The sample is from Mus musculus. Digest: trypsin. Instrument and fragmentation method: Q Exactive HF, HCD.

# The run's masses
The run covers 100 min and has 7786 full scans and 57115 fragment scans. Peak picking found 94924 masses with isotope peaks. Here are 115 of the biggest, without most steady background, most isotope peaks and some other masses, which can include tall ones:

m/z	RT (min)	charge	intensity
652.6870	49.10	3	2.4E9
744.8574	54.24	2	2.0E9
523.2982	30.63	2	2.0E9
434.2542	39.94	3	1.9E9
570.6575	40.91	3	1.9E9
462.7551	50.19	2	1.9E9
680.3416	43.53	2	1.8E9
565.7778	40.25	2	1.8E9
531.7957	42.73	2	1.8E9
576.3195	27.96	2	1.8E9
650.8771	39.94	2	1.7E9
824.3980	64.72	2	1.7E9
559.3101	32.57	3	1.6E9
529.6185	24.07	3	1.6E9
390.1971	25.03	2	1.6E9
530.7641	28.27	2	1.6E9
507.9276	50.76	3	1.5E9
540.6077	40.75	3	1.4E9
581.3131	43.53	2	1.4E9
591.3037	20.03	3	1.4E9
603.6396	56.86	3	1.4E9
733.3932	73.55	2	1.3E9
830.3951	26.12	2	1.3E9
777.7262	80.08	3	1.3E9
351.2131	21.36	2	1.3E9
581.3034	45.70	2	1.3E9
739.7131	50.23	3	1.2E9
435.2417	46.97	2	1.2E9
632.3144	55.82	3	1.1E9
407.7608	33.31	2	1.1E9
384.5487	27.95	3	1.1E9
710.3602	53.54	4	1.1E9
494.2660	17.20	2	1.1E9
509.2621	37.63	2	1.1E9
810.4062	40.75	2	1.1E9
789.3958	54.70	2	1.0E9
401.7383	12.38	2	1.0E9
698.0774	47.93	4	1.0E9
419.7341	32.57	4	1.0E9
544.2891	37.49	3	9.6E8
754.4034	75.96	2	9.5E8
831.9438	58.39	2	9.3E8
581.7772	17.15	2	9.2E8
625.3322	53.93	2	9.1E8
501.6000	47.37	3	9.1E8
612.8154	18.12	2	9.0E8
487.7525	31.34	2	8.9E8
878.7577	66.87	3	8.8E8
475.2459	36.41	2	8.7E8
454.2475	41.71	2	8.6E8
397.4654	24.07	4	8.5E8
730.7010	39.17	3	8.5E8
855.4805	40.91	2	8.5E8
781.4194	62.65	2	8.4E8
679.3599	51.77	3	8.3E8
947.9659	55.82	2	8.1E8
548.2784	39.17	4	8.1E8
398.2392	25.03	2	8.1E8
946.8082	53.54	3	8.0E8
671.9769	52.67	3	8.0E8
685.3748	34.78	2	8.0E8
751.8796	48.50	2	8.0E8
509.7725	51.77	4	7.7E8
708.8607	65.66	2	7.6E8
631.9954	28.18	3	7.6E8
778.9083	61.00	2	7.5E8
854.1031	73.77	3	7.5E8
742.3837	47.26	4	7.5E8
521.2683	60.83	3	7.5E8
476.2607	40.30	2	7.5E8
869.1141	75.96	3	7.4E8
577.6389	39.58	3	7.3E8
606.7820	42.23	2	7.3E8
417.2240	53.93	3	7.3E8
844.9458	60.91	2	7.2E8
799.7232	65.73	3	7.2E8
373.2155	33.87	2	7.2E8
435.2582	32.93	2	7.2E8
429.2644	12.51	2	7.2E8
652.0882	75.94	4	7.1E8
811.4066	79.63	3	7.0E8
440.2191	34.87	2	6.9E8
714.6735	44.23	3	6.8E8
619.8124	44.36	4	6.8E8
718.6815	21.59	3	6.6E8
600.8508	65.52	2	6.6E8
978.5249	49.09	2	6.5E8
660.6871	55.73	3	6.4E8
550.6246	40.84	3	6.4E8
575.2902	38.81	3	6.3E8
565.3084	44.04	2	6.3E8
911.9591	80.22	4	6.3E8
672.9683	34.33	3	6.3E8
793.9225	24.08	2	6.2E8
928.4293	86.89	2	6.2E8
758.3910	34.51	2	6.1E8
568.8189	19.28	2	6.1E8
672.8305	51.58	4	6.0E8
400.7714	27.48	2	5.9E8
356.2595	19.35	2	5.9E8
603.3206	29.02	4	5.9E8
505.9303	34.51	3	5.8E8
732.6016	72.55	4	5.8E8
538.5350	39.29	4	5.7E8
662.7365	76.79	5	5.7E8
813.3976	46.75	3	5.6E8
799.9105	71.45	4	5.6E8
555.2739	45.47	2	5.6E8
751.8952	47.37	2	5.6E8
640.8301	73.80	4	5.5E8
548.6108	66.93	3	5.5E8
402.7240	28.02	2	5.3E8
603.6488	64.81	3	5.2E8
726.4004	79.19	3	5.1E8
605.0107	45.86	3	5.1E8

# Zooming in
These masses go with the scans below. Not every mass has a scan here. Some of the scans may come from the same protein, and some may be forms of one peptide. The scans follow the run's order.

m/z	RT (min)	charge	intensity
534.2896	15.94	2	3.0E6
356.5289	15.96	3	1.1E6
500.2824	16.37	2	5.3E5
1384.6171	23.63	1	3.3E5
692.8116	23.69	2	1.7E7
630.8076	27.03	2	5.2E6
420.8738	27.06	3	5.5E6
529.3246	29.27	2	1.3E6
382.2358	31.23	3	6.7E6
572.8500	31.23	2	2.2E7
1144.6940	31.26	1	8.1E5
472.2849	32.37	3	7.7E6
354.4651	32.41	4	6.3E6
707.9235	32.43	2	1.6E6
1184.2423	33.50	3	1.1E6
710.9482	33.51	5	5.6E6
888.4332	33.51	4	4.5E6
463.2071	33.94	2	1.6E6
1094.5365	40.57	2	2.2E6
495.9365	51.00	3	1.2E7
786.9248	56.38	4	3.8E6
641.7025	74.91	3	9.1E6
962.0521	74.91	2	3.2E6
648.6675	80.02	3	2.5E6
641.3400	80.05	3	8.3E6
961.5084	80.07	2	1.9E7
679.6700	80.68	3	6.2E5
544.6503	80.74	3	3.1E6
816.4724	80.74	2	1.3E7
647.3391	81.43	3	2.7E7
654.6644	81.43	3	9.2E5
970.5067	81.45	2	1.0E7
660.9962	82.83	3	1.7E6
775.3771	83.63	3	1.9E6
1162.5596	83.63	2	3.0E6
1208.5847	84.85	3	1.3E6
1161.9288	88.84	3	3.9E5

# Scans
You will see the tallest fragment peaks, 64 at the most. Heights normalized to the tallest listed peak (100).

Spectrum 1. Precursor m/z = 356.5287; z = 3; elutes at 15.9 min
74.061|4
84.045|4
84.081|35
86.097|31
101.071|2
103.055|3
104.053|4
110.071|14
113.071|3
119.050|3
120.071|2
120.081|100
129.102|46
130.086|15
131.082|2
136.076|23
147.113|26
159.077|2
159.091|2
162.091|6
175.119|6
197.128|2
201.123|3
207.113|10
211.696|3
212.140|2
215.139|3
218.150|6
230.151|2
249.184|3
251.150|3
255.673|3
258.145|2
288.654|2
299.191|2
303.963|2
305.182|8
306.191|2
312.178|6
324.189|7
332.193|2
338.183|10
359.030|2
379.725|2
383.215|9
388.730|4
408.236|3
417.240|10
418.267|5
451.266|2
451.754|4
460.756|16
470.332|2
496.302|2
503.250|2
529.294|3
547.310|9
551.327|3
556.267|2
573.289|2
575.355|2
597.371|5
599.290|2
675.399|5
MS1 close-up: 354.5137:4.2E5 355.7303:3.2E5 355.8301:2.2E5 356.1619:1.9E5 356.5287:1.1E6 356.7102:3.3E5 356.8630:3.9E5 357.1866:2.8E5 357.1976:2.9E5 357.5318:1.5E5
Ion assignments:
147.113 y(1) +K
74.061 y(1) 2+
218.150 y(2) +A
305.182 y(3) +S
418.267 y(4) +I
547.310 y(5) +E
675.399 y(6) +K
388.730 y(7) 2+ +T
417.240 y(8) 2+ +G
460.756 y(9) 2+ +S
129.102 y(1)-H2O
130.086 y(1)-NH3
201.123 y(2)-NH3
529.294 y(5)-H2O
379.725 y(7)-H2O 2+
408.236 y(8)-H2O 2+
451.754 y(9)-H2O 2+
207.113 a(2)
131.082 internal GT-CO
159.077 internal GT
212.140 internal TK-H2O
230.151 internal TK
258.145 internal KE
84.045 Imm-E-H2O
84.081 Imm-K-NH3
86.097 Imm-L/I
120.081 Imm-F
What it could be: {"FSGTKEISAK": 0.99}
Source protein: Titin (Ttn, A2ASS6)

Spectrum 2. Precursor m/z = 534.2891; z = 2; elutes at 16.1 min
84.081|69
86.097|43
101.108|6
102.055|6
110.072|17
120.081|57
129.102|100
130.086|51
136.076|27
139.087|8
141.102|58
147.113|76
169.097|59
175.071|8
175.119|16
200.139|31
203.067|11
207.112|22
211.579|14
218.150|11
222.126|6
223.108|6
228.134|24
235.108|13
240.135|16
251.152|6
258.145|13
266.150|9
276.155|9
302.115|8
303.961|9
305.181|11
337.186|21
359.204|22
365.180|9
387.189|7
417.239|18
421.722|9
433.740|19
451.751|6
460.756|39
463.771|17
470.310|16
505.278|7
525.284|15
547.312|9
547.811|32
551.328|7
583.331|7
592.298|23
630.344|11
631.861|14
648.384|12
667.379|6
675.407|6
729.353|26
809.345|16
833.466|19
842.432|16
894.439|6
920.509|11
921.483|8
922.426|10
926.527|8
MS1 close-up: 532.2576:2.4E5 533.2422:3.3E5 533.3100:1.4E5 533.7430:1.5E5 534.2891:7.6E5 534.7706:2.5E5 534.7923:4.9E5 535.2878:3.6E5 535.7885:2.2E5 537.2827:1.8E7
Same neutral mass as scan 1, at another charge and at about the same time. The peaks in common include that scan's y(1), y(2), y(3), y(5), y(6), y(8) 2+ and y(9) 2+.
Ion assignments:
147.113 y(1) +K
218.150 y(2) +A
305.181 y(3) +S
547.312 y(5) +EI
675.407 y(6) +K
833.466 y(8) +GT
417.239 y(8) 2+
920.509 y(9) +S
460.756 y(9) 2+
235.108 b(2) +FS
129.102 y(1)-H2O
130.086 y(1)-NH3
200.139 y(2)-H2O
451.751 y(9)-H2O 2+
207.112 a(2)
525.284 p-H2O 2+
84.081 Imm-K-NH3
86.097 Imm-L/I
101.108 Imm-K
102.055 Imm-E
120.081 Imm-F
What it could be: {"FSGTKEISAK": 0.99}
Source protein: Titin (Ttn, A2ASS6)

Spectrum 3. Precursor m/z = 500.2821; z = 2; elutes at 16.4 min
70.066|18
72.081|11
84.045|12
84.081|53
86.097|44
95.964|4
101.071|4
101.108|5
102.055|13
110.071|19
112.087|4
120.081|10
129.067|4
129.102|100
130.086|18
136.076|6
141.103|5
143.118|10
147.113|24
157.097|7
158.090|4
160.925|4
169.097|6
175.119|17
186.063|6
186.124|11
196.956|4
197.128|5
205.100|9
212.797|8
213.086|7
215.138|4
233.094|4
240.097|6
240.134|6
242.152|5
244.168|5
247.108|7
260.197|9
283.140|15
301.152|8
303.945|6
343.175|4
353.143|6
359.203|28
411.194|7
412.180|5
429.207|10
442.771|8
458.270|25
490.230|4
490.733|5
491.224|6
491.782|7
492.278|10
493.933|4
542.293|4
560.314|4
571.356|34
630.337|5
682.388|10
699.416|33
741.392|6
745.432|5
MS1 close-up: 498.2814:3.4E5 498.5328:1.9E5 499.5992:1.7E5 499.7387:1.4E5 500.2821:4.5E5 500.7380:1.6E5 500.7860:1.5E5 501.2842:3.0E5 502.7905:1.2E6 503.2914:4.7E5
Ion assignments:
175.119 y(1) +R
359.203 y(3) +PS
458.270 y(4) +V
571.356 y(5) +I
699.416 y(6) +Q
442.771 y(8) 2+ +GK
301.152 b(3) +DGK
429.207 b(4) +Q
542.293 b(5) +I
158.090 y(1)-NH3
682.388 y(6)-NH3
283.140 b(3)-H2O
411.194 b(4)-H2O
412.180 b(4)-NH3
70.066 Imm-P
72.081 Imm-V
84.045 Imm-Q-NH3
84.081 Imm-K-NH3
86.097 Imm-L/I
101.071 Imm-Q
101.108 Imm-K
112.087 Imm-R-NH3
What it could be: {"DGKQIVPSR": 0.99}
Source protein: Titin (Ttn, A2ASS6)

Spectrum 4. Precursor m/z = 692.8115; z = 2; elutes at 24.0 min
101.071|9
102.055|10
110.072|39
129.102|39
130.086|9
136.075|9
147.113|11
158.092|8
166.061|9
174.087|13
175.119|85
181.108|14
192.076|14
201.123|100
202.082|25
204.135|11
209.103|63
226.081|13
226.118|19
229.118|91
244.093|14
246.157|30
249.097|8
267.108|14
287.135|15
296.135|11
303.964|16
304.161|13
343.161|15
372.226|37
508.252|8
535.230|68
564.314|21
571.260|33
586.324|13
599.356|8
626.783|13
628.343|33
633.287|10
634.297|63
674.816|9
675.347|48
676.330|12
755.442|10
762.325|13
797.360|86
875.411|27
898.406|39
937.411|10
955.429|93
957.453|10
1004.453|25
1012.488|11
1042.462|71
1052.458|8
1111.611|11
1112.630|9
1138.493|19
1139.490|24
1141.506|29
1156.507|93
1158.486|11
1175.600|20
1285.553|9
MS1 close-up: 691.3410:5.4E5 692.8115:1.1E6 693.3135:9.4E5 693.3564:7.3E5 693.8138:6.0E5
Ion assignments:
175.119 y(1) +R
246.157 y(2) +A
535.230 y(4) +C(+57.02)E
634.297 y(5) +V
797.360 y(6) +Y
898.406 y(7) +T
955.429 y(8) +G
1042.462 y(9) +S
1156.507 y(10) +N
1285.553 y(11) +E
229.118 b(2) +VE
343.161 b(3) +N
158.092 y(1)-NH3
1138.493 y(10)-H2O
201.123 a(2)
174.087 internal NS-CO
202.082 internal NS
226.081 internal EN-H2O
244.093 internal EN
102.055 Imm-E
136.075 Imm-Y
1139.490 y(10)-H2O isotope
What it could be: {"VENSGTYVC(+57.02)EAR": 0.99}
Source protein: Titin (Ttn, A2ASS6)
Looks chimeric with: AHSSM(+15.99)VGVNLPQK (2+, m/z 692.36): y(1) 147.113, b(2) 209.103, b(3) 296.135, y(3) 372.226, y(7) 755.442, b(10) 1012.488

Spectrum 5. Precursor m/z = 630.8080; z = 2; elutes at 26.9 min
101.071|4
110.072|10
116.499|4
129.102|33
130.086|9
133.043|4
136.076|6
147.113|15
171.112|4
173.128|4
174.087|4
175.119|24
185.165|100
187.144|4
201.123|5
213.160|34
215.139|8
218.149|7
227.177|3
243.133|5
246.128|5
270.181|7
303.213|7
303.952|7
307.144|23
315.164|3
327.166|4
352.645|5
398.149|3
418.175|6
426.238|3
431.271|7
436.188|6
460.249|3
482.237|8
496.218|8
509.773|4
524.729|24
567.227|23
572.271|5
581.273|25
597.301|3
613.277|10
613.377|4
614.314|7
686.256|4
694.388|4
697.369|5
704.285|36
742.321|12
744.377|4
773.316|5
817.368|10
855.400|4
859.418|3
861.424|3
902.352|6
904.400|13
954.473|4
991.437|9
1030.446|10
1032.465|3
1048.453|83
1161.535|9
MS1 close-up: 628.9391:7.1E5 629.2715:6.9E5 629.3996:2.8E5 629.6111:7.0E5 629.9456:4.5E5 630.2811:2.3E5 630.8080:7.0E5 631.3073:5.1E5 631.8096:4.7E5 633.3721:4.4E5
Ion assignments:
147.113 y(1) +K
307.144 y(2) +C(+57.02)
436.188 y(3) +E
567.227 y(4) +M
704.285 y(5) +H
352.645 y(5) 2+
817.368 y(6) +I
904.400 y(7) +S
991.437 y(8) +S
496.218 y(8) 2+
1048.453 y(9) +G
524.729 y(9) 2+
1161.535 y(10) +L
581.273 y(10) 2+
213.160 b(2) +VL
270.181 b(3) +G
694.388 b(7)
954.473 b(9) +ME
129.102 y(1)-H2O
130.086 y(1)-NH3
418.175 y(3)-H2O
1030.446 y(9)-H2O
572.271 y(10)-H2O 2+
426.238 b(5)-H2O
185.165 a(2)
171.112 internal LG
173.128 internal SI-CO
201.123 internal SI
398.149 internal HME
110.072 Imm-H
133.043 Imm-C(cam)
What it could be: {"VLGSSIHMEC(+57.02)K": 0.99}
Source protein: Titin (Ttn, A2ASS6)

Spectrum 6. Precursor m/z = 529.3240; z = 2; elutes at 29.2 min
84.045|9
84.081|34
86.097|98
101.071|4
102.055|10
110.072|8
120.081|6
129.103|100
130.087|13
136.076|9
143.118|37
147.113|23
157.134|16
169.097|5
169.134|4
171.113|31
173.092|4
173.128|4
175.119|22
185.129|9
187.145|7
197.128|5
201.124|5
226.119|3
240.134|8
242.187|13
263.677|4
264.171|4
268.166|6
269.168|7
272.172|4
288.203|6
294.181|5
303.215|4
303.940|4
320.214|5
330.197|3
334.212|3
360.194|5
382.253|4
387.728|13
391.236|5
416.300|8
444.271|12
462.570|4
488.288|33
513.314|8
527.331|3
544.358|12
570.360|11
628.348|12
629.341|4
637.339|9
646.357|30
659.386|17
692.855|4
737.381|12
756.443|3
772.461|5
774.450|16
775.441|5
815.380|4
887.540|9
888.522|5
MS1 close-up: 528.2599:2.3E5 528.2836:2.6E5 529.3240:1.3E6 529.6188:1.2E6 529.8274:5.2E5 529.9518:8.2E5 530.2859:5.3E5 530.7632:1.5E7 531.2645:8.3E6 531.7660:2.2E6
Ion assignments:
147.113 y(1) +K
294.181 y(2) +F
391.236 y(3) +P
488.288 y(4) +P
646.357 y(6) +GT
774.450 y(7) +K
387.728 y(7) 2+
887.540 y(8) +L
444.271 y(8) 2+
171.113 b(2) +AV
570.360 b(6)
334.212 b(7) 2+ +P
129.103 y(1)-H2O
130.087 y(1)-NH3
628.348 y(6)-H2O
629.341 y(6)-NH3
756.443 y(7)-H2O
143.118 a(2)
242.187 internal LK
84.081 Imm-K-NH3
86.097 Imm-L/I
120.081 Imm-F
What it could be: {"AVLKGTPPFK": 0.99}
Source protein: Titin (Ttn, A2ASS6)

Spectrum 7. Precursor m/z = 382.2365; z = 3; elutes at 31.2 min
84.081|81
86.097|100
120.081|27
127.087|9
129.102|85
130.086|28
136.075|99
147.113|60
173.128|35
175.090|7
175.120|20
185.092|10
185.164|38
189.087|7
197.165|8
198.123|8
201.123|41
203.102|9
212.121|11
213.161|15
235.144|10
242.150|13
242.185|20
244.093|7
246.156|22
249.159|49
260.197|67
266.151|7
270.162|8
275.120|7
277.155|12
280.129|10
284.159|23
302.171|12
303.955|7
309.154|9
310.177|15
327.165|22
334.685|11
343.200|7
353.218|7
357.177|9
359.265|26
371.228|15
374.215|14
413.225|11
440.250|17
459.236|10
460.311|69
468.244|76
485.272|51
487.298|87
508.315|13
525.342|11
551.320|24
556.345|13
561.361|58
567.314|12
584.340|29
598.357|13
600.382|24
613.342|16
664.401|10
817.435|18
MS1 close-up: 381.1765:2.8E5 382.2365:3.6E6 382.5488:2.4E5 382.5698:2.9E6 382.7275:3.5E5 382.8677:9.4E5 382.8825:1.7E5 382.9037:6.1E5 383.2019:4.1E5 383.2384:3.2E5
Ion assignments:
147.113 y(1) +K
260.197 y(2) +L
359.265 y(3) +V
460.311 y(4) +T
561.361 y(5) +T
242.185 b(2) +KI
371.228 b(3) +E
485.272 b(4) +N
584.340 b(5) +V
343.200 b(6) 2+ +T
129.102 y(1)-H2O
130.086 y(1)-NH3
353.218 b(3)-H2O
468.244 b(4)-NH3
567.314 b(5)-NH3
284.159 b(5)-NH3 2+
334.685 b(6)-NH3 2+
556.345 a(5)
302.171 internal VTT
357.177 internal IEN
84.081 Imm-K-NH3
86.097 Imm-L/I
What it could be: {"KIENVTTVLK": 0.99}
Source protein: Titin (Ttn, A2ASS6)

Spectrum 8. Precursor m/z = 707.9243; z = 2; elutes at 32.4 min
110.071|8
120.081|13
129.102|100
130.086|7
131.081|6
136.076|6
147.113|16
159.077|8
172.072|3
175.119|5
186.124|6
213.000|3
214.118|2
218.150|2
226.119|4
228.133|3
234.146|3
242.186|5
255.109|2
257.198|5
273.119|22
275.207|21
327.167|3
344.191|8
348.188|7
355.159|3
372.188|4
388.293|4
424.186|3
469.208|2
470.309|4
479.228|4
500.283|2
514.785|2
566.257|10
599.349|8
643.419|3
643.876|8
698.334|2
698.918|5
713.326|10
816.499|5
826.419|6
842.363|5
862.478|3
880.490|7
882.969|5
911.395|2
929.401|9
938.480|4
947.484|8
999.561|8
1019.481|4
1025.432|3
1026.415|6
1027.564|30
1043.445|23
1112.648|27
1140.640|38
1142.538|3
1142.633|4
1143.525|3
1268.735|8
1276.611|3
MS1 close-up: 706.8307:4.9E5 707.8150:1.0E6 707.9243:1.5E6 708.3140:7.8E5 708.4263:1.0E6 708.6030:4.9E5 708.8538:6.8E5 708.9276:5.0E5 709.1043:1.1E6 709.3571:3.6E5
Ion assignments:
147.113 y(1) +K
275.207 y(2) +K
388.293 y(3) +I
816.499 y(7)
470.309 b(4)
599.349 b(5) +E
880.490 b(8) +PPS
1027.564 b(9) +F
1140.640 b(10) +I
1268.735 b(11) +K
129.102 y(1)-H2O
130.086 y(1)-NH3
257.198 y(2)-H2O
862.478 b(8)-H2O
999.561 a(9)
1112.648 a(10)
698.918 p-H2O 2+
500.283 internal TLRE
120.081 Imm-F
What it could be: {"VTLREPPSFIKK": 0.99}
Source protein: Titin (Ttn, A2ASS6)

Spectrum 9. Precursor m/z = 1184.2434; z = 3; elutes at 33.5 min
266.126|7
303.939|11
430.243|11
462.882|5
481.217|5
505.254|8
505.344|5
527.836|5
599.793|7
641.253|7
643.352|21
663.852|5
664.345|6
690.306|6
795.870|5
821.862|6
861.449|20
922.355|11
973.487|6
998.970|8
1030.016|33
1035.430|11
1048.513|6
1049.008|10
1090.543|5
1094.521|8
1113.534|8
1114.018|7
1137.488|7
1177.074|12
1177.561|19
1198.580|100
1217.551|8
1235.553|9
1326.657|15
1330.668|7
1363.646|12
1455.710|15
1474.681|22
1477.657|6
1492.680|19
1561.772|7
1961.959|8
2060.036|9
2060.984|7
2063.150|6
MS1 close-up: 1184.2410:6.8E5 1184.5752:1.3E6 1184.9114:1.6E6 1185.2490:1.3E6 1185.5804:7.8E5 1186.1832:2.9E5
Ion assignments:
430.243 y(4)
643.352 y(6) +VN
973.487 y(9) +SQD
1198.580 y(11) +PQ
599.793 y(11) 2+
1326.657 y(12) +K
663.852 y(12) 2+
1455.710 y(13) +E
1961.959 y(17)
1030.016 y(18) 2+ +P
1094.521 y(19) 2+ +E
266.126 b(3) +AGH
481.217 b(5) +SQ
641.253 b(6) +C(+57.02)
922.355 b(9) +SGH
1035.430 b(10) +L
1235.553 b(12) +TV
1363.646 b(13) +K
1492.680 b(14) +E
998.970 b(18) 2+
1048.513 b(19) 2+ +V
1177.074 b(21) 2+ +EK
1217.551 b(12)-H2O
1474.681 b(14)-H2O
1049.008 b(19) 2+ isotope
What it could be: {"AGHSQC(+57.02)SGHLTVKEPPYFVEKPQSQDVNPGTR": 0.99}
Source protein: Titin (Ttn, A2ASS6)

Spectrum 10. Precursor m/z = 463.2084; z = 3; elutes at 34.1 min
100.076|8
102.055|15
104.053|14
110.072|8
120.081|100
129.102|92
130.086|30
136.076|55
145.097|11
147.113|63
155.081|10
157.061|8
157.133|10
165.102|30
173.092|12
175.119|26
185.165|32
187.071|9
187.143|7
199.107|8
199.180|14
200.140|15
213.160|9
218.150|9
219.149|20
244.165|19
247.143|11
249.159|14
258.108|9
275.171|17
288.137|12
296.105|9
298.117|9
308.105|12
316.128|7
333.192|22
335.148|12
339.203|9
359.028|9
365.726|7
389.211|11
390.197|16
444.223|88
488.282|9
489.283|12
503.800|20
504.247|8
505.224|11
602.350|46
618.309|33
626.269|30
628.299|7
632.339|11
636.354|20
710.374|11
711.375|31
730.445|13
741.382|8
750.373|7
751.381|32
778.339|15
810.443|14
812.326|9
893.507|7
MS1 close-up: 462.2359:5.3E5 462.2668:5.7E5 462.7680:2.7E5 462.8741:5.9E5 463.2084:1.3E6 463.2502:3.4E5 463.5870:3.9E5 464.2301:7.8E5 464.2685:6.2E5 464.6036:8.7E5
Ion assignments:
175.119 y(1) +R
335.148 y(2) +C(+57.02)
626.269 y(4) +YQ
812.326 y(6) +GE
247.143 b(2) +FV
389.211 b(4) +AA
504.247 b(5) +D
219.149 a(2)
258.108 internal AAD
102.055 Imm-E
120.081 Imm-F
136.076 Imm-Y
What it could be: {"FVAADAGEYQC(+57.02)R as its M+1 isotope": 0.85}
Source protein: Titin (Ttn, A2ASS6)

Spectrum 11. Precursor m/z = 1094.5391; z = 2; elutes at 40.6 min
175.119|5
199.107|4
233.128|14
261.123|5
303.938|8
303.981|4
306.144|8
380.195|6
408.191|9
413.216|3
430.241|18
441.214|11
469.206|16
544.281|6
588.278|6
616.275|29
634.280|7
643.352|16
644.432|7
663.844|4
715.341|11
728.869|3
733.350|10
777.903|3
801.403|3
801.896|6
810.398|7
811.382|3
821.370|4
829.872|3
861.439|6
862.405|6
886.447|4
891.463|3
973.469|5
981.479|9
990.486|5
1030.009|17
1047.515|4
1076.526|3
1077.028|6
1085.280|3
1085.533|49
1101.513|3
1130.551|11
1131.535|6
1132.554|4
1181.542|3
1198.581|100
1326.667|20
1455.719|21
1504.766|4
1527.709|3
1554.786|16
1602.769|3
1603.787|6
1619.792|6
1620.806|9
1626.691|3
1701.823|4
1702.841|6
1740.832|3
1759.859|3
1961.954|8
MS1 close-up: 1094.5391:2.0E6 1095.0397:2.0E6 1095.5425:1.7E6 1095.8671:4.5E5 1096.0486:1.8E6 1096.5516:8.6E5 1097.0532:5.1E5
Against scan 9, the neutral mass is about 1362.64 Da lighter. Recurring here: that scan's y(6), y(9), y(11), y(12), y(12) 2+, y(13), y(17) and y(18) 2+.
Ion assignments:
175.119 y(1) +R
430.241 y(4) +PGT
544.281 y(5) +N
643.352 y(6) +V
886.447 y(8) +QD
973.469 y(9) +S
1101.513 y(10) +Q
1198.581 y(11) +P
1326.667 y(12) +K
663.844 y(12) 2+
1455.719 y(13) +E
1554.786 y(14) +V
777.903 y(14) 2+
1701.823 y(15) +F
1961.954 y(17) +PY
981.479 y(17) 2+
1030.009 y(18) 2+ +P
634.280 b(5)
733.350 b(6) +V
862.405 b(7) +E
990.486 b(8) +K
413.216 y(4)-NH3
1181.542 y(11)-NH3
306.144 b(3)-H2O
469.206 b(4)-H2O
616.275 b(5)-H2O
715.341 b(6)-H2O
1527.709 b(13)-H2O
1740.832 b(15)-H2O
199.107 a(2)
1085.533 p-H2O 2+
233.128 internal PY-CO
261.123 internal PY
408.191 internal PYF
What it could be: {"EPPYFVEKPQSQDVNPGTR": 0.99}
Source protein: Titin (Ttn, A2ASS6)

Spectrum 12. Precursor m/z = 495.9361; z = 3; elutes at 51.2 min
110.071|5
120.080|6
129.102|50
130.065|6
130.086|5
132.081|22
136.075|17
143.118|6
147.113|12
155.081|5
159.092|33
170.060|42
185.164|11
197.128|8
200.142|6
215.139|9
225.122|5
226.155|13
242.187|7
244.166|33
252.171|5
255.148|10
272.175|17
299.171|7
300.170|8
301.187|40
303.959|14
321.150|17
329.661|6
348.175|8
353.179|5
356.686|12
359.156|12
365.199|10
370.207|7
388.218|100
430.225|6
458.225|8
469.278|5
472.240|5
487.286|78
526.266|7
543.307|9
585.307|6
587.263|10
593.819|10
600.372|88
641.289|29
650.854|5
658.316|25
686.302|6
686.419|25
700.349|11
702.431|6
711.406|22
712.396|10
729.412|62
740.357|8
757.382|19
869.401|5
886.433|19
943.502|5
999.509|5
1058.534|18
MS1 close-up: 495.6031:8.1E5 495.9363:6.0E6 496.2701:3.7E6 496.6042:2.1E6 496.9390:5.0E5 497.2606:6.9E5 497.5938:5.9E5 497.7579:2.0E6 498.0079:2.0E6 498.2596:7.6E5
Ion assignments:
147.113 y(1) +K
244.166 y(2) +P
301.187 y(3) +G
388.218 y(4) +S
487.286 y(5) +V
600.372 y(6) +L
729.412 y(7) +E
943.502 y(9) +DV
1058.534 y(10) +D
593.819 y(11) 2+ +K
300.170 b(2) +WL
658.316 b(5) +KDD
329.661 b(5) 2+
757.382 b(6) +V
886.433 b(7) +E
999.509 b(8) +L
129.102 y(1)-H2O
130.086 y(1)-NH3
226.155 y(2)-H2O
370.207 y(4)-H2O
469.278 y(5)-H2O
711.406 y(7)-H2O
712.396 y(7)-NH3
585.307 y(11)-NH3 2+
526.266 b(4)-NH3
641.289 b(5)-NH3
321.150 b(5)-NH3 2+
740.357 b(6)-NH3
869.401 b(7)-NH3
272.175 a(2)
155.081 internal GP
242.187 internal LK
359.156 internal KDD
458.225 internal KDDV
472.240 internal LKDD
159.092 Imm-W
What it could be: {"WLKDDVELVSGPK": 0.99}
Source protein: Titin (Ttn, A2ASS6)

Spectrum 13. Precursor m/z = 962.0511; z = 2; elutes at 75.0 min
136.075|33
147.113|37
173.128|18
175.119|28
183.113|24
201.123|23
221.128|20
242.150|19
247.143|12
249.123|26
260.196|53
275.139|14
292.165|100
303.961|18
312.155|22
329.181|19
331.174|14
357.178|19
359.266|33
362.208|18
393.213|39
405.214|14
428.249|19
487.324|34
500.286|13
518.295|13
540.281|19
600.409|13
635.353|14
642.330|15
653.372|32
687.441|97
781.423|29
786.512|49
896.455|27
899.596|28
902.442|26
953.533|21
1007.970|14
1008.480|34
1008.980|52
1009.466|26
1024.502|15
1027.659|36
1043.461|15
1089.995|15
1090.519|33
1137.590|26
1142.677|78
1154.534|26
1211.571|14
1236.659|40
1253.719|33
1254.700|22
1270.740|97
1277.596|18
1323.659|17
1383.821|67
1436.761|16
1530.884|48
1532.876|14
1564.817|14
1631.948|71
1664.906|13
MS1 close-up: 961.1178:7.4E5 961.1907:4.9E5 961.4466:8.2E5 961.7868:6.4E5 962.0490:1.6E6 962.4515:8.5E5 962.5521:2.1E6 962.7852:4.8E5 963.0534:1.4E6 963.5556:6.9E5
Ion assignments:
147.113 y(1) +K
260.196 y(2) +L
359.266 y(3) +V
487.324 y(4) +Q
600.409 y(5) +L
687.441 y(6) +S
786.512 y(7) +V
899.596 y(8) +L
1027.659 y(9) +Q
1142.677 y(10) +D
1270.740 y(11) +Q
1383.821 y(12) +L
1530.884 y(13) +F
1631.948 y(14) +T
292.165 b(2) +YK
393.213 b(3) +T
540.281 b(4) +F
653.372 b(5) +L
781.423 b(6) +Q
896.455 b(7) +D
1024.502 b(8) +Q
1137.590 b(9) +L
1236.659 b(10) +V
1436.761 b(12) +SL
1564.817 b(13) +Q
1253.719 y(11)-NH3
275.139 b(2)-NH3
635.353 b(5)-H2O
953.533 p-NH3 2+
173.128 internal SL-CO
183.113 internal SL-H2O
201.123 internal SL
221.128 internal TF-CO
242.150 internal LQ
249.123 internal TF
329.181 internal SLQ
357.178 internal LQD
362.208 internal TFL
428.249 internal QLVS
136.075 Imm-Y
What it could be: {"YKTFLQDQLVSLQVLK": 0.99}
Source protein: Titin (Ttn, A2ASS6)

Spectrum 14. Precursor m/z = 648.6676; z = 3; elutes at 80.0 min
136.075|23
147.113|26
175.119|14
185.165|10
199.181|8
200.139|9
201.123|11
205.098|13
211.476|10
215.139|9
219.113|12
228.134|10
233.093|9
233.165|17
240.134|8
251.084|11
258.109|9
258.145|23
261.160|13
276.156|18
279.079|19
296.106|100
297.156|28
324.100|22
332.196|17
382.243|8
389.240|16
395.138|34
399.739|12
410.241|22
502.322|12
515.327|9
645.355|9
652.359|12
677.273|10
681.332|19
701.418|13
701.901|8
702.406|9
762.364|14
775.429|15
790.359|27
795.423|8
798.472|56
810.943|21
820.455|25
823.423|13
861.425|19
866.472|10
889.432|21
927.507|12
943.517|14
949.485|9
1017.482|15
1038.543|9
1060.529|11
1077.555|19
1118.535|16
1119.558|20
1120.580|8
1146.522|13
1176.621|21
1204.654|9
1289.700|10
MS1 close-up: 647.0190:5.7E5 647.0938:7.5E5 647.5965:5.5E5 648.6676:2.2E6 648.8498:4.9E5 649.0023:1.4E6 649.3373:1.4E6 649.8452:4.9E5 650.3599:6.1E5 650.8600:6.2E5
Ion assignments:
147.113 y(1) +K
276.156 y(2) +E
389.240 y(3) +I
502.322 y(4) +I
701.418 y(6) +AQ
798.472 y(7) +P
399.739 y(7) 2+
949.485 y(8) +E(+21.98)
1077.555 y(9) +Q
1176.621 y(10) +V
1289.700 y(11) +L
645.355 y(11) 2+
701.901 y(12) 2+ +L
775.429 y(13) 2+ +F
810.943 y(14) 2+ +A
324.100 b(2) +C(+57.02)Y
395.138 b(3) +A
1146.522 b(9)
258.145 y(2)-H2O
1060.529 y(9)-NH3
296.106 a(2)
1118.535 a(9)
200.139 internal VQ-CO
219.113 internal AF
228.134 internal VQ
233.165 internal FL-CO
261.160 internal FL
297.156 internal PAQ
332.196 internal AFL
410.241 internal PAQI
136.075 Imm-Y
702.406 y(12) 2+ isotope
What it could be: {"C(+57.02)YAFLLVQEPAQIIEK and a sodium ion in place of a proton (+21.982 Da), position not fixed by the fragments": 0.90}
Source protein: Titin (Ttn, A2ASS6)

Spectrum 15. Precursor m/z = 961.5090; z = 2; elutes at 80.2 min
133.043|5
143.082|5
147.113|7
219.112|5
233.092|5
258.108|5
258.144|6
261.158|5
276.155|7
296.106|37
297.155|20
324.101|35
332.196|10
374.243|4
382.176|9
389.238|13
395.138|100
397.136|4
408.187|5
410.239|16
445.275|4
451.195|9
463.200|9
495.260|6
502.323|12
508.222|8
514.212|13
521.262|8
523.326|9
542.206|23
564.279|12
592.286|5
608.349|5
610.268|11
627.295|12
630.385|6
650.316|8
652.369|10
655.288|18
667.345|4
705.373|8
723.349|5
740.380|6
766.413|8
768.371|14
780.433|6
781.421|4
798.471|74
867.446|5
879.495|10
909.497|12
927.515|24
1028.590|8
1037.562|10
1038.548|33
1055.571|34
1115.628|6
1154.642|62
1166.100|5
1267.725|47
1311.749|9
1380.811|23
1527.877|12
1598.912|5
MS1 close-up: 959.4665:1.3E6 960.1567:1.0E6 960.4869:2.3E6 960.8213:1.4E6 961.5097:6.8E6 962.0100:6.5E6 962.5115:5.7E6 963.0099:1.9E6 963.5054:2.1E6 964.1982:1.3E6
Relative to scan 14, the neutral mass is about 21.98 Da lighter. The peaks in common include scan 14's b(2), b(3), y(1), y(2), y(3), y(4) and y(7). Moved by the same mass: that scan's y(8) to 927.515, y(9) to 1055.571, y(10) to 1154.642, y(11) to 1267.725.
Ion assignments:
147.113 y(1) +K
276.155 y(2) +E
389.238 y(3) +I
502.323 y(4) +I
630.385 y(5) +Q
798.471 y(7) +PA
927.515 y(8) +E
1055.571 y(9) +Q
1154.642 y(10) +V
1267.725 y(11) +L
1380.811 y(12) +L
1527.877 y(13) +F
1598.912 y(14) +A
324.101 b(2) +C(+57.02)Y
395.138 b(3) +A
542.206 b(4) +F
655.288 b(5) +L
768.371 b(6) +L
867.446 b(7) +V
258.144 y(2)-H2O
909.497 y(8)-H2O
1037.562 y(9)-H2O
1038.548 y(9)-NH3
133.043 a(1)
296.106 a(2)
514.212 a(4)
627.295 a(5)
740.380 a(6)
219.112 internal AF
258.108 internal QE
261.158 internal FL
297.155 internal PAQ
332.196 internal AFL
374.243 internal FLL
382.176 internal YAF
410.239 internal PAQI
495.260 internal YAFL
523.326 internal PAQII
652.369 internal PAQIIE
What it could be: {"C(+57.02)YAFLLVQEPAQIIEK": 0.99}
Source protein: Titin (Ttn, A2ASS6)

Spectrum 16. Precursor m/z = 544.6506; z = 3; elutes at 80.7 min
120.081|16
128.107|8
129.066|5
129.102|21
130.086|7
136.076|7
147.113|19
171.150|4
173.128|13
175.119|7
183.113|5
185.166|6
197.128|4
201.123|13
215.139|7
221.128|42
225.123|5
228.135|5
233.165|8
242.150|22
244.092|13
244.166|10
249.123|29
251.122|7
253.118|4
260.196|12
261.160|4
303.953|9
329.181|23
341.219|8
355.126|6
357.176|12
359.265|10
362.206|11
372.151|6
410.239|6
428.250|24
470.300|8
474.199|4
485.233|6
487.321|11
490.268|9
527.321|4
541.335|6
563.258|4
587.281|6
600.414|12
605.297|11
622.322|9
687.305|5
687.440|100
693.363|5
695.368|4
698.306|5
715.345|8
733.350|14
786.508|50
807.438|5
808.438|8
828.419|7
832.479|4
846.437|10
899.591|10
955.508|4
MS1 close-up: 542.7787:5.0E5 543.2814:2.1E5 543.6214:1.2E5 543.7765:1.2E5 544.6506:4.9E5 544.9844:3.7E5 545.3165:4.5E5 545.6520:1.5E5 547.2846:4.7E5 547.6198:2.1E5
Compared with scan 13, the neutral mass is about 291.16 Da lighter. Recurring here: that scan's y(1), y(2), y(3), y(4), y(5), y(6), y(7) and y(8). Shifted by that mass: scan 13's b(4) to 249.123 (b(2) here), b(5) to 362.206 (b(3) here), b(6) to 490.268 (b(4) here), b(7) to 605.297 (b(5) here), b(8) to 733.350 (b(6) here).
Ion assignments:
147.113 y(1) +K
260.196 y(2) +L
359.265 y(3) +V
487.321 y(4) +Q
244.166 y(4) 2+
600.414 y(5) +L
687.440 y(6) +S
786.508 y(7) +V
899.591 y(8) +L
249.123 b(2) +TF
362.206 b(3) +L
490.268 b(4) +Q
605.297 b(5) +D
733.350 b(6) +Q
846.437 b(7) +L
129.102 y(1)-H2O
130.086 y(1)-NH3
470.300 y(4)-NH3
587.281 b(5)-H2O
715.345 b(6)-H2O
828.419 b(7)-H2O
221.128 a(2)
173.128 internal SL-CO
183.113 internal SL-H2O
201.123 internal SL
228.135 internal QV
233.165 internal FL-CO
242.150 internal LQ
244.092 internal QD
261.160 internal FL
329.181 internal SLQ
341.219 internal QLV
357.176 internal LQD
372.151 internal QDQ
428.250 internal QLVS
485.233 internal LQDQ
120.081 Imm-F
What it could be: {"TFLQDQLVSLQVLK": 0.99}
Source protein: Titin (Ttn, A2ASS6)

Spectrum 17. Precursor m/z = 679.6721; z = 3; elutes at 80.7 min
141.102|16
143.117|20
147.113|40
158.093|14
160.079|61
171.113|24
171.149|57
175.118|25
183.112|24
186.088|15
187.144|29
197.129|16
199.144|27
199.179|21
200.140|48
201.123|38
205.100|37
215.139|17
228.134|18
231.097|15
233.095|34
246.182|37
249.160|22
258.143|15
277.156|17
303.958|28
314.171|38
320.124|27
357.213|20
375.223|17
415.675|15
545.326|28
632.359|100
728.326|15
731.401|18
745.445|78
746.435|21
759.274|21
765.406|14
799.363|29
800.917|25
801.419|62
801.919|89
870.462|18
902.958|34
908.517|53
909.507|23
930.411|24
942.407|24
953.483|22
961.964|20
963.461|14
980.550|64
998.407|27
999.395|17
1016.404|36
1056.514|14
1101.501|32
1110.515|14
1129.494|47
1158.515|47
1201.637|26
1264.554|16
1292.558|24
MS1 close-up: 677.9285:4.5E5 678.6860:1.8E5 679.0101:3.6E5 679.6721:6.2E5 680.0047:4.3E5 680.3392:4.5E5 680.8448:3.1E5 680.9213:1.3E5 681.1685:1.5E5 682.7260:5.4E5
Ion assignments:
147.113 y(1) +K
246.182 y(2) +V
375.223 y(3) +E
545.326 y(5) +GI
632.359 y(6) +S
745.445 y(7) +L
908.517 y(8) +Y
902.958 y(16) 2+
953.483 y(17) 2+ +T
233.095 b(2) +MT
759.274 b(6)
1016.404 b(9) +VAS
1129.494 b(10) +L
1292.558 b(11) +Y
357.213 y(3)-H2O
998.407 b(9)-H2O
205.100 a(2)
1101.501 a(10)
258.143 internal VAS
What it could be: {"MTFENNVASLYLSGIEVK + a sodium ion in place of a proton (+21.982 Da) (site open)": 0.90}
Source protein: Titin (Ttn, A2ASS6)

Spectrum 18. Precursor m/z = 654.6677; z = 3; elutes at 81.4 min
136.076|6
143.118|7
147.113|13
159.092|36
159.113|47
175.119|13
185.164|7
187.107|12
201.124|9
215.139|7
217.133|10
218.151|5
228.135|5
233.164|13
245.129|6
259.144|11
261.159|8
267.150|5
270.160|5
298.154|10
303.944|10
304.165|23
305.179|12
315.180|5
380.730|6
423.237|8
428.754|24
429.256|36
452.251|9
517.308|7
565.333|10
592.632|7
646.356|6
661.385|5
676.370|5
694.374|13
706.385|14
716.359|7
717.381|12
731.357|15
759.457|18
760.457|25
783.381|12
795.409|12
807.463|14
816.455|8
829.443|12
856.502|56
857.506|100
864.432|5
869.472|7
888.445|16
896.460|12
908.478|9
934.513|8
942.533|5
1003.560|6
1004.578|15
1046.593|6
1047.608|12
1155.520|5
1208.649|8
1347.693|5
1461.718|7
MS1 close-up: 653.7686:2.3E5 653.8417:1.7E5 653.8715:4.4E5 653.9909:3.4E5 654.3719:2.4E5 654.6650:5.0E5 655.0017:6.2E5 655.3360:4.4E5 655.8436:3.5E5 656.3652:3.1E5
Ion assignments:
147.113 y(1) +K
218.151 y(2) +A
305.179 y(3) +S
452.251 y(4) +F
565.333 y(5) +L
694.374 y(6) +E
807.463 y(7) +L
1461.718 y(13)
731.357 y(13) 2+
795.409 y(14) 2+ +K
888.445 y(15) 2+ +W
592.632 y(15) 3+
187.107 b(2) +SV
1155.520 b(10)
201.124 y(2)-NH3
676.370 y(6)-H2O
1004.578 y(9)-NH3
159.113 a(2)
159.092 Imm-W
What it could be: {"SVWKDDTSTILELFSAK with a sodium ion in place of a proton (+21.982 Da) (unlocalised)": 0.90}
Source protein: Titin (Ttn, A2ASS6)

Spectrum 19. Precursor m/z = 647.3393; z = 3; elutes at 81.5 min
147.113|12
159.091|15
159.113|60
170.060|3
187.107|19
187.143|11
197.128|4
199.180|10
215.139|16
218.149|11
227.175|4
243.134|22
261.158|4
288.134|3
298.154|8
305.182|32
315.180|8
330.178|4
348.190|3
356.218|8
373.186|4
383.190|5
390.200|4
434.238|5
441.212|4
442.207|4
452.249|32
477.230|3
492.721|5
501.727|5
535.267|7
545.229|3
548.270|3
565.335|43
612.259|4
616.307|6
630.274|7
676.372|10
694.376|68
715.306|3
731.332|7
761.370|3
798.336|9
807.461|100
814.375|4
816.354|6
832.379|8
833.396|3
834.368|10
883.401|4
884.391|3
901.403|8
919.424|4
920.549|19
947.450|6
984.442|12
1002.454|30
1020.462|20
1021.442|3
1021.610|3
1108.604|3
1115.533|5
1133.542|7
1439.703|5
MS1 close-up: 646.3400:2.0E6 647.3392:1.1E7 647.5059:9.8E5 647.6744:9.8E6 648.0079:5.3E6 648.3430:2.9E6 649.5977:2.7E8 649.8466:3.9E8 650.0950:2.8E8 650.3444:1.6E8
Compared with scan 18, the neutral mass is about 21.99 Da lighter. The peaks in common include scan 18's b(2), y(1), y(2), y(3), y(4), y(5), y(6) and y(7). Moved by the same mass: scan 18's b(10) to 1133.542.
Ion assignments:
147.113 y(1) +K
218.149 y(2) +A
305.182 y(3) +S
452.249 y(4) +F
565.335 y(5) +L
694.376 y(6) +E
807.461 y(7) +L
920.549 y(8) +I
187.107 b(2) +SV
373.186 b(3) +W
616.307 b(5) +KD
731.332 b(6) +D
832.379 b(7) +T
919.424 b(8) +S
1020.462 b(9) +T
1133.542 b(10) +I
434.238 y(4)-H2O
676.372 y(6)-H2O
814.375 b(7)-H2O
901.403 b(8)-H2O
1002.454 b(9)-H2O
501.727 b(9)-H2O 2+
1115.533 b(10)-H2O
159.113 a(2)
187.143 internal TI-CO
197.128 internal TI-H2O
199.180 internal IL-CO
215.139 internal TI
227.175 internal IL
243.134 internal LE
261.158 internal LF
315.180 internal WK
330.178 internal LFS-H2O
348.190 internal LFS
356.218 internal ILE
390.200 internal ELF
477.230 internal ELFS
159.091 Imm-W
What it could be: {"SVWKDDTSTILELFSAK": 0.99}
Source protein: Titin (Ttn, A2ASS6)

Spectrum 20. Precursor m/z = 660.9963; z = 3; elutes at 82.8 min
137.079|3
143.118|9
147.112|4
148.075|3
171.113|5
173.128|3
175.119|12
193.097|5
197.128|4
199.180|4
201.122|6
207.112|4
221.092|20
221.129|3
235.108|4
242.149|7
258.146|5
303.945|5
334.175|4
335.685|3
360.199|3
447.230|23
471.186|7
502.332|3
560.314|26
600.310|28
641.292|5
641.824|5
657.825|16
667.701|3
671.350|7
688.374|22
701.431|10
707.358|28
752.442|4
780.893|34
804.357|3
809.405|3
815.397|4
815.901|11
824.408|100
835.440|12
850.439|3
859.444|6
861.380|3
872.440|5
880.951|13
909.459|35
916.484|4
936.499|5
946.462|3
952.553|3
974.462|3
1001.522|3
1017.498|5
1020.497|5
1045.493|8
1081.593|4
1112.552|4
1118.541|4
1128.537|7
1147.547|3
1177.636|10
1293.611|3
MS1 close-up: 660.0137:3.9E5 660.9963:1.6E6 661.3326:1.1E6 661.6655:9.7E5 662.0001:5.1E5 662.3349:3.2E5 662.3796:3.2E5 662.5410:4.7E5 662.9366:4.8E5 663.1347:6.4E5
Ion assignments:
175.119 y(1) +R
360.199 y(3) +NA
447.230 y(4) +S
560.314 y(5) +I
688.374 y(6) +Q
835.440 y(7) +F
936.499 y(8) +T
1177.636 y(11) +GLA
657.825 y(12) 2+ +D(+21.98)
707.358 y(13) 2+ +V
780.893 y(14) 2+ +F
824.408 y(15) 2+ +S
880.951 y(16) 2+ +I
909.459 y(17) 2+ +G
221.092 b(2) +YG
334.175 b(3) +I
804.357 b(7)
861.380 b(8) +G
974.462 b(9) +L
1045.493 b(10) +A
1293.611 b(12) +TF
671.350 y(6)-NH3
335.685 y(6)-H2O 2+
815.397 y(15)-H2O 2+
815.901 y(15)-NH3 2+
872.440 y(16)-NH3 2+
1128.537 b(11)-H2O
193.097 a(2)
946.462 a(9)
1017.498 a(10)
143.118 internal GI-CO
171.113 internal GI
173.128 internal IS-CO
201.122 internal IS
207.112 internal SF-CO
235.108 internal SF
242.149 internal QI
258.146 internal GIS
471.186 internal SFVD(+21.98)
What it could be: {"YGISFVDGLATFQISNAR with a sodium ion in place of a proton (+21.982 Da) (unlocalised)": 0.90}
Source protein: Titin (Ttn, A2ASS6)

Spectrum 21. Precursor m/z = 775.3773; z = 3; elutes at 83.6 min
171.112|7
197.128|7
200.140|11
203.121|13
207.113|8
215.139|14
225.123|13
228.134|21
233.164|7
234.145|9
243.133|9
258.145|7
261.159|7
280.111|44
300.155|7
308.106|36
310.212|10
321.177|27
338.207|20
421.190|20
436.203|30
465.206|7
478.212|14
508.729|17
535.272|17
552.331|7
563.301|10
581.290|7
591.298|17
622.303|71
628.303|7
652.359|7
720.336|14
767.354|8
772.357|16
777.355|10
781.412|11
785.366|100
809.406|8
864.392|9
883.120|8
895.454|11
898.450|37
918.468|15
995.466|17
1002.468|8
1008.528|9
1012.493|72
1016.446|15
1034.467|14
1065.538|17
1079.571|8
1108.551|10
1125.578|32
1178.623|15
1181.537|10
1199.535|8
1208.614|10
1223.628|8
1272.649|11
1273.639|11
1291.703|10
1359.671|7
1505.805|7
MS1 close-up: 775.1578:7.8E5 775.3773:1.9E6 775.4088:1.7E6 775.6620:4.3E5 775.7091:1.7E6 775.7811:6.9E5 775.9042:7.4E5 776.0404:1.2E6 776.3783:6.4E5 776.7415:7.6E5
Ion assignments:
234.145 y(2) +SK
321.177 y(3) +S
436.203 y(4) +D
535.272 y(5) +V
622.303 y(6) +S
785.366 y(7) +Y
898.450 y(8) +L
1012.493 y(9) +N
1125.578 y(10) +L
1272.649 y(11) +F
1359.671 y(12) +S
308.106 b(2) +C(+57.02)F
421.190 b(3) +I
478.212 b(4) +G
591.298 b(5) +L
720.336 b(6) +E
777.355 b(7) +G
864.392 b(8) +S
1199.535 b(11) +TSF
767.354 y(7)-H2O
995.466 y(9)-NH3
1108.551 y(10)-NH3
1034.467 b(10)-H2O
1181.537 b(11)-H2O
280.111 a(2)
563.301 a(5)
171.112 internal IG
200.140 internal LN-CO
215.139 internal LE-CO
225.123 internal LE-H2O
228.134 internal LN
233.164 internal FI-CO
243.133 internal LE
261.159 internal FI
300.155 internal GLE
What it could be: {"C(+57.02)FIGLEGSTSFLNLYSVDSSK": 0.99}
Source protein: Titin (Ttn, A2ASS6)

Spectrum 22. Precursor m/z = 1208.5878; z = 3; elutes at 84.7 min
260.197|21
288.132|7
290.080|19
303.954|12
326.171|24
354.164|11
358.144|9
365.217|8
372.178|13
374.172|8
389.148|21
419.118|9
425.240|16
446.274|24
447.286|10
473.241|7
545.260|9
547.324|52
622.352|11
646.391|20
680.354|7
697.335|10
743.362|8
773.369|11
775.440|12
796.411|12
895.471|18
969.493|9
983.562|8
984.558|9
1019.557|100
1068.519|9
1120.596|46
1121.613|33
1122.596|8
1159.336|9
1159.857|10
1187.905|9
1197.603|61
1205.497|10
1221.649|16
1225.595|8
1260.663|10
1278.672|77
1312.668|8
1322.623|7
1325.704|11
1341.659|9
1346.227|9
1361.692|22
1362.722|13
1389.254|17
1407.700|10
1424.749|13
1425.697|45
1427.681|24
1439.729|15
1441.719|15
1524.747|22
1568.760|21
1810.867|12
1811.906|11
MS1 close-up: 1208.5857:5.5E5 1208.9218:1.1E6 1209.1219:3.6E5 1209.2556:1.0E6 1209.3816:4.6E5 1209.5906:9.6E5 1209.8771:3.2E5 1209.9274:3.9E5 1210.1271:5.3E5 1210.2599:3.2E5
Ion assignments:
260.197 y(2) +LK
446.274 y(3) +W
547.324 y(4) +T
646.391 y(5) +V
775.440 y(6) +E
1019.557 y(8) +PF
1120.596 y(9) +T
1221.649 y(10) +T
1278.672 y(11) +G
1425.697 y(12) +M(+15.99)
1524.747 y(13) +V
372.178 b(3) +ELE
697.335 b(6) +PVE
796.411 b(7) +V
895.471 b(8) +V
1439.729 b(13)
1568.760 b(14) +E
1810.867 b(16) +LE
1260.663 y(11)-H2O
1407.700 y(12)-H2O
354.164 b(3)-H2O
1322.623 b(12)-H2O
288.132 internal TW
290.080 internal EC(+57.02)
326.171 internal EPV
374.172 internal PFE
389.148 internal C(+57.02)EV
425.240 internal PVEV
473.241 internal PFEV
What it could be: {"ELEPVEVVKDSDVELEC(+57.02)EVM(+15.99)GTTPFEVTWLK": 0.99}
Source protein: Titin (Ttn, A2ASS6)

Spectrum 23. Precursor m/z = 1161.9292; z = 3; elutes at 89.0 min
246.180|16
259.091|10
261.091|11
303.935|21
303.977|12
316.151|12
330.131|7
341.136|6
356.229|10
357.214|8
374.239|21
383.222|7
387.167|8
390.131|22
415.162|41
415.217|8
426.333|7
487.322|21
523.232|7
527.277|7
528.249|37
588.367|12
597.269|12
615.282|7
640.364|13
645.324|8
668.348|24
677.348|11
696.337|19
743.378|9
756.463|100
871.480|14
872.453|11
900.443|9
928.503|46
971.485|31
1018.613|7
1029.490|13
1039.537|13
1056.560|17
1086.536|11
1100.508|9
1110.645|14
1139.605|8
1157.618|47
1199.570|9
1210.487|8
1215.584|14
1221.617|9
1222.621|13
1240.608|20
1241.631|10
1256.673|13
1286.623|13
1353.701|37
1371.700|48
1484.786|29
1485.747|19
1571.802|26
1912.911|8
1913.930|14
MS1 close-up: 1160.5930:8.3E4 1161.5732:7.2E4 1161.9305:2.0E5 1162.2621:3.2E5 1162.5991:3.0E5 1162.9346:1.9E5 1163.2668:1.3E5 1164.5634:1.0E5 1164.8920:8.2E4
Ion assignments:
246.180 y(2) +VK
374.239 y(3) +Q
487.322 y(4) +L
588.367 y(5) +T
756.463 y(7) +PA
871.480 y(8) +D
928.503 y(9) +G
1056.560 y(10) +Q
1157.618 y(11) +T
1256.673 y(12) +V
1371.700 y(13) +D
1484.786 y(14) +I
1571.802 y(15) +S
415.162 b(4)
528.249 b(5) +L
615.282 b(6) +S
971.485 b(9) +VKE
1240.608 b(12) +PAT
1353.701 b(13) +I
677.348 b(13) 2+
1912.911 b(18)
356.229 y(3)-H2O
357.214 y(3)-NH3
1039.537 y(10)-NH3
1139.605 y(11)-H2O
597.269 b(6)-H2O
696.337 b(7)-H2O
1222.621 b(12)-H2O
668.348 b(13)-H2O 2+
387.167 a(4)
259.091 internal EE
261.091 internal ME
390.131 internal MEE
415.217 internal VSID
1913.930 b(18) isotope
What it could be: {"C(+39.99)SALLSVKEPATIMEEAVSIDVTQGDPATLQVK": 0.70}
Source protein: Titin (Ttn, A2ASS6), if the peptide is right

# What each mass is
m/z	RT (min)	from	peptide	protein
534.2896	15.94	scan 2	FSGTKEISAK	Ttn
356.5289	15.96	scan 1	FSGTKEISAK	Ttn
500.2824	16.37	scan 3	DGKQIVPSR	Ttn
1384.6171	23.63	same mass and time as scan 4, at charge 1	VENSGTYVC(+57.02)EAR	Ttn
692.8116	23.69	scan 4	VENSGTYVC(+57.02)EAR	Ttn
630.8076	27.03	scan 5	VLGSSIHMEC(+57.02)K	Ttn
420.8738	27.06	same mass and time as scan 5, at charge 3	VLGSSIHMEC(+57.02)K	Ttn
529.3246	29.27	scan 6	AVLKGTPPFK	Ttn
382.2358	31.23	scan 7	KIENVTTVLK	Ttn
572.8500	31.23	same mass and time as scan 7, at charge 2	KIENVTTVLK	Ttn
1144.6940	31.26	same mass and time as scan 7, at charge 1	KIENVTTVLK	Ttn
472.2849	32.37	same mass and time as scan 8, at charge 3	VTLREPPSFIKK	Ttn
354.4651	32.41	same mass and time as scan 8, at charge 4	VTLREPPSFIKK	Ttn
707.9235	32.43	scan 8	VTLREPPSFIKK	Ttn
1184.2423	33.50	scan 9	AGHSQC(+57.02)SGHLTVKEPPYFVEKPQSQDVNPGTR	Ttn
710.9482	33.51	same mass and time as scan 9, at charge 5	AGHSQC(+57.02)SGHLTVKEPPYFVEKPQSQDVNPGTR	Ttn
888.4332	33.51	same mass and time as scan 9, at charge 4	AGHSQC(+57.02)SGHLTVKEPPYFVEKPQSQDVNPGTR	Ttn
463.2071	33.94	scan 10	FVAADAGEYQC(+57.02)R as its M+1 isotope	Ttn
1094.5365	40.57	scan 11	EPPYFVEKPQSQDVNPGTR	Ttn
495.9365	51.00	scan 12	WLKDDVELVSGPK	Ttn
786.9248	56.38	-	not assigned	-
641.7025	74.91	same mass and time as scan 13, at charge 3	YKTFLQDQLVSLQVLK	Ttn
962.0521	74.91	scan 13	YKTFLQDQLVSLQVLK	Ttn
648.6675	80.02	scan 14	C(+57.02)YAFLLVQEPAQIIEK plus a sodium ion in place of a proton (+21.982 Da), site not determined	Ttn
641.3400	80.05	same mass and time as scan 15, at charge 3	C(+57.02)YAFLLVQEPAQIIEK	Ttn
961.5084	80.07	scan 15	C(+57.02)YAFLLVQEPAQIIEK	Ttn
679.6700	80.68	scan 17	MTFENNVASLYLSGIEVK plus a sodium ion in place of a proton (+21.982 Da), site not determined	Ttn
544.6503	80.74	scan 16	TFLQDQLVSLQVLK	Ttn
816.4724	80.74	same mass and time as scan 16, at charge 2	TFLQDQLVSLQVLK	Ttn
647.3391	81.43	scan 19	SVWKDDTSTILELFSAK	Ttn
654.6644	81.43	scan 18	SVWKDDTSTILELFSAK with a sodium ion in place of a proton (+21.982 Da); the site is not settled	Ttn
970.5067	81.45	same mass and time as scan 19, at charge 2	SVWKDDTSTILELFSAK	Ttn
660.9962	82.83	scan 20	YGISFVDGLATFQISNAR with a sodium ion in place of a proton (+21.982 Da); the site is not settled	Ttn
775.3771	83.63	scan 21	C(+57.02)FIGLEGSTSFLNLYSVDSSK	Ttn
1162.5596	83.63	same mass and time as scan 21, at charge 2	C(+57.02)FIGLEGSTSFLNLYSVDSSK	Ttn
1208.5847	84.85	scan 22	ELEPVEVVKDSDVELEC(+57.02)EVM(+15.99)GTTPFEVTWLK	Ttn
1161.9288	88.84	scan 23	C(+39.99)SALLSVKEPATIMEEAVSIDVTQGDPATLQVK (uncertain)	Ttn, if the peptide is right

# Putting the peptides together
- Scans 1, 2, 3, 4, 5, 6, 7, 8, 9, 10, 11, 12, 13, 14, 15, 16, 17, 18, 19, 20, 21 and 22: 19 peptides of Titin (Ttn, A2ASS6). These scans cover residues 5327-5354, 5368-5379, 5422-5439, 5490-5499, 5641-5672, 5703-5719, 5796-5825, 5848-5878, 5941-5950, 6019-6034, 6065-6073, 6137-6147, 6239-6248 and 6251-6284 of its 35213 residues. Scan 23 may belong here too.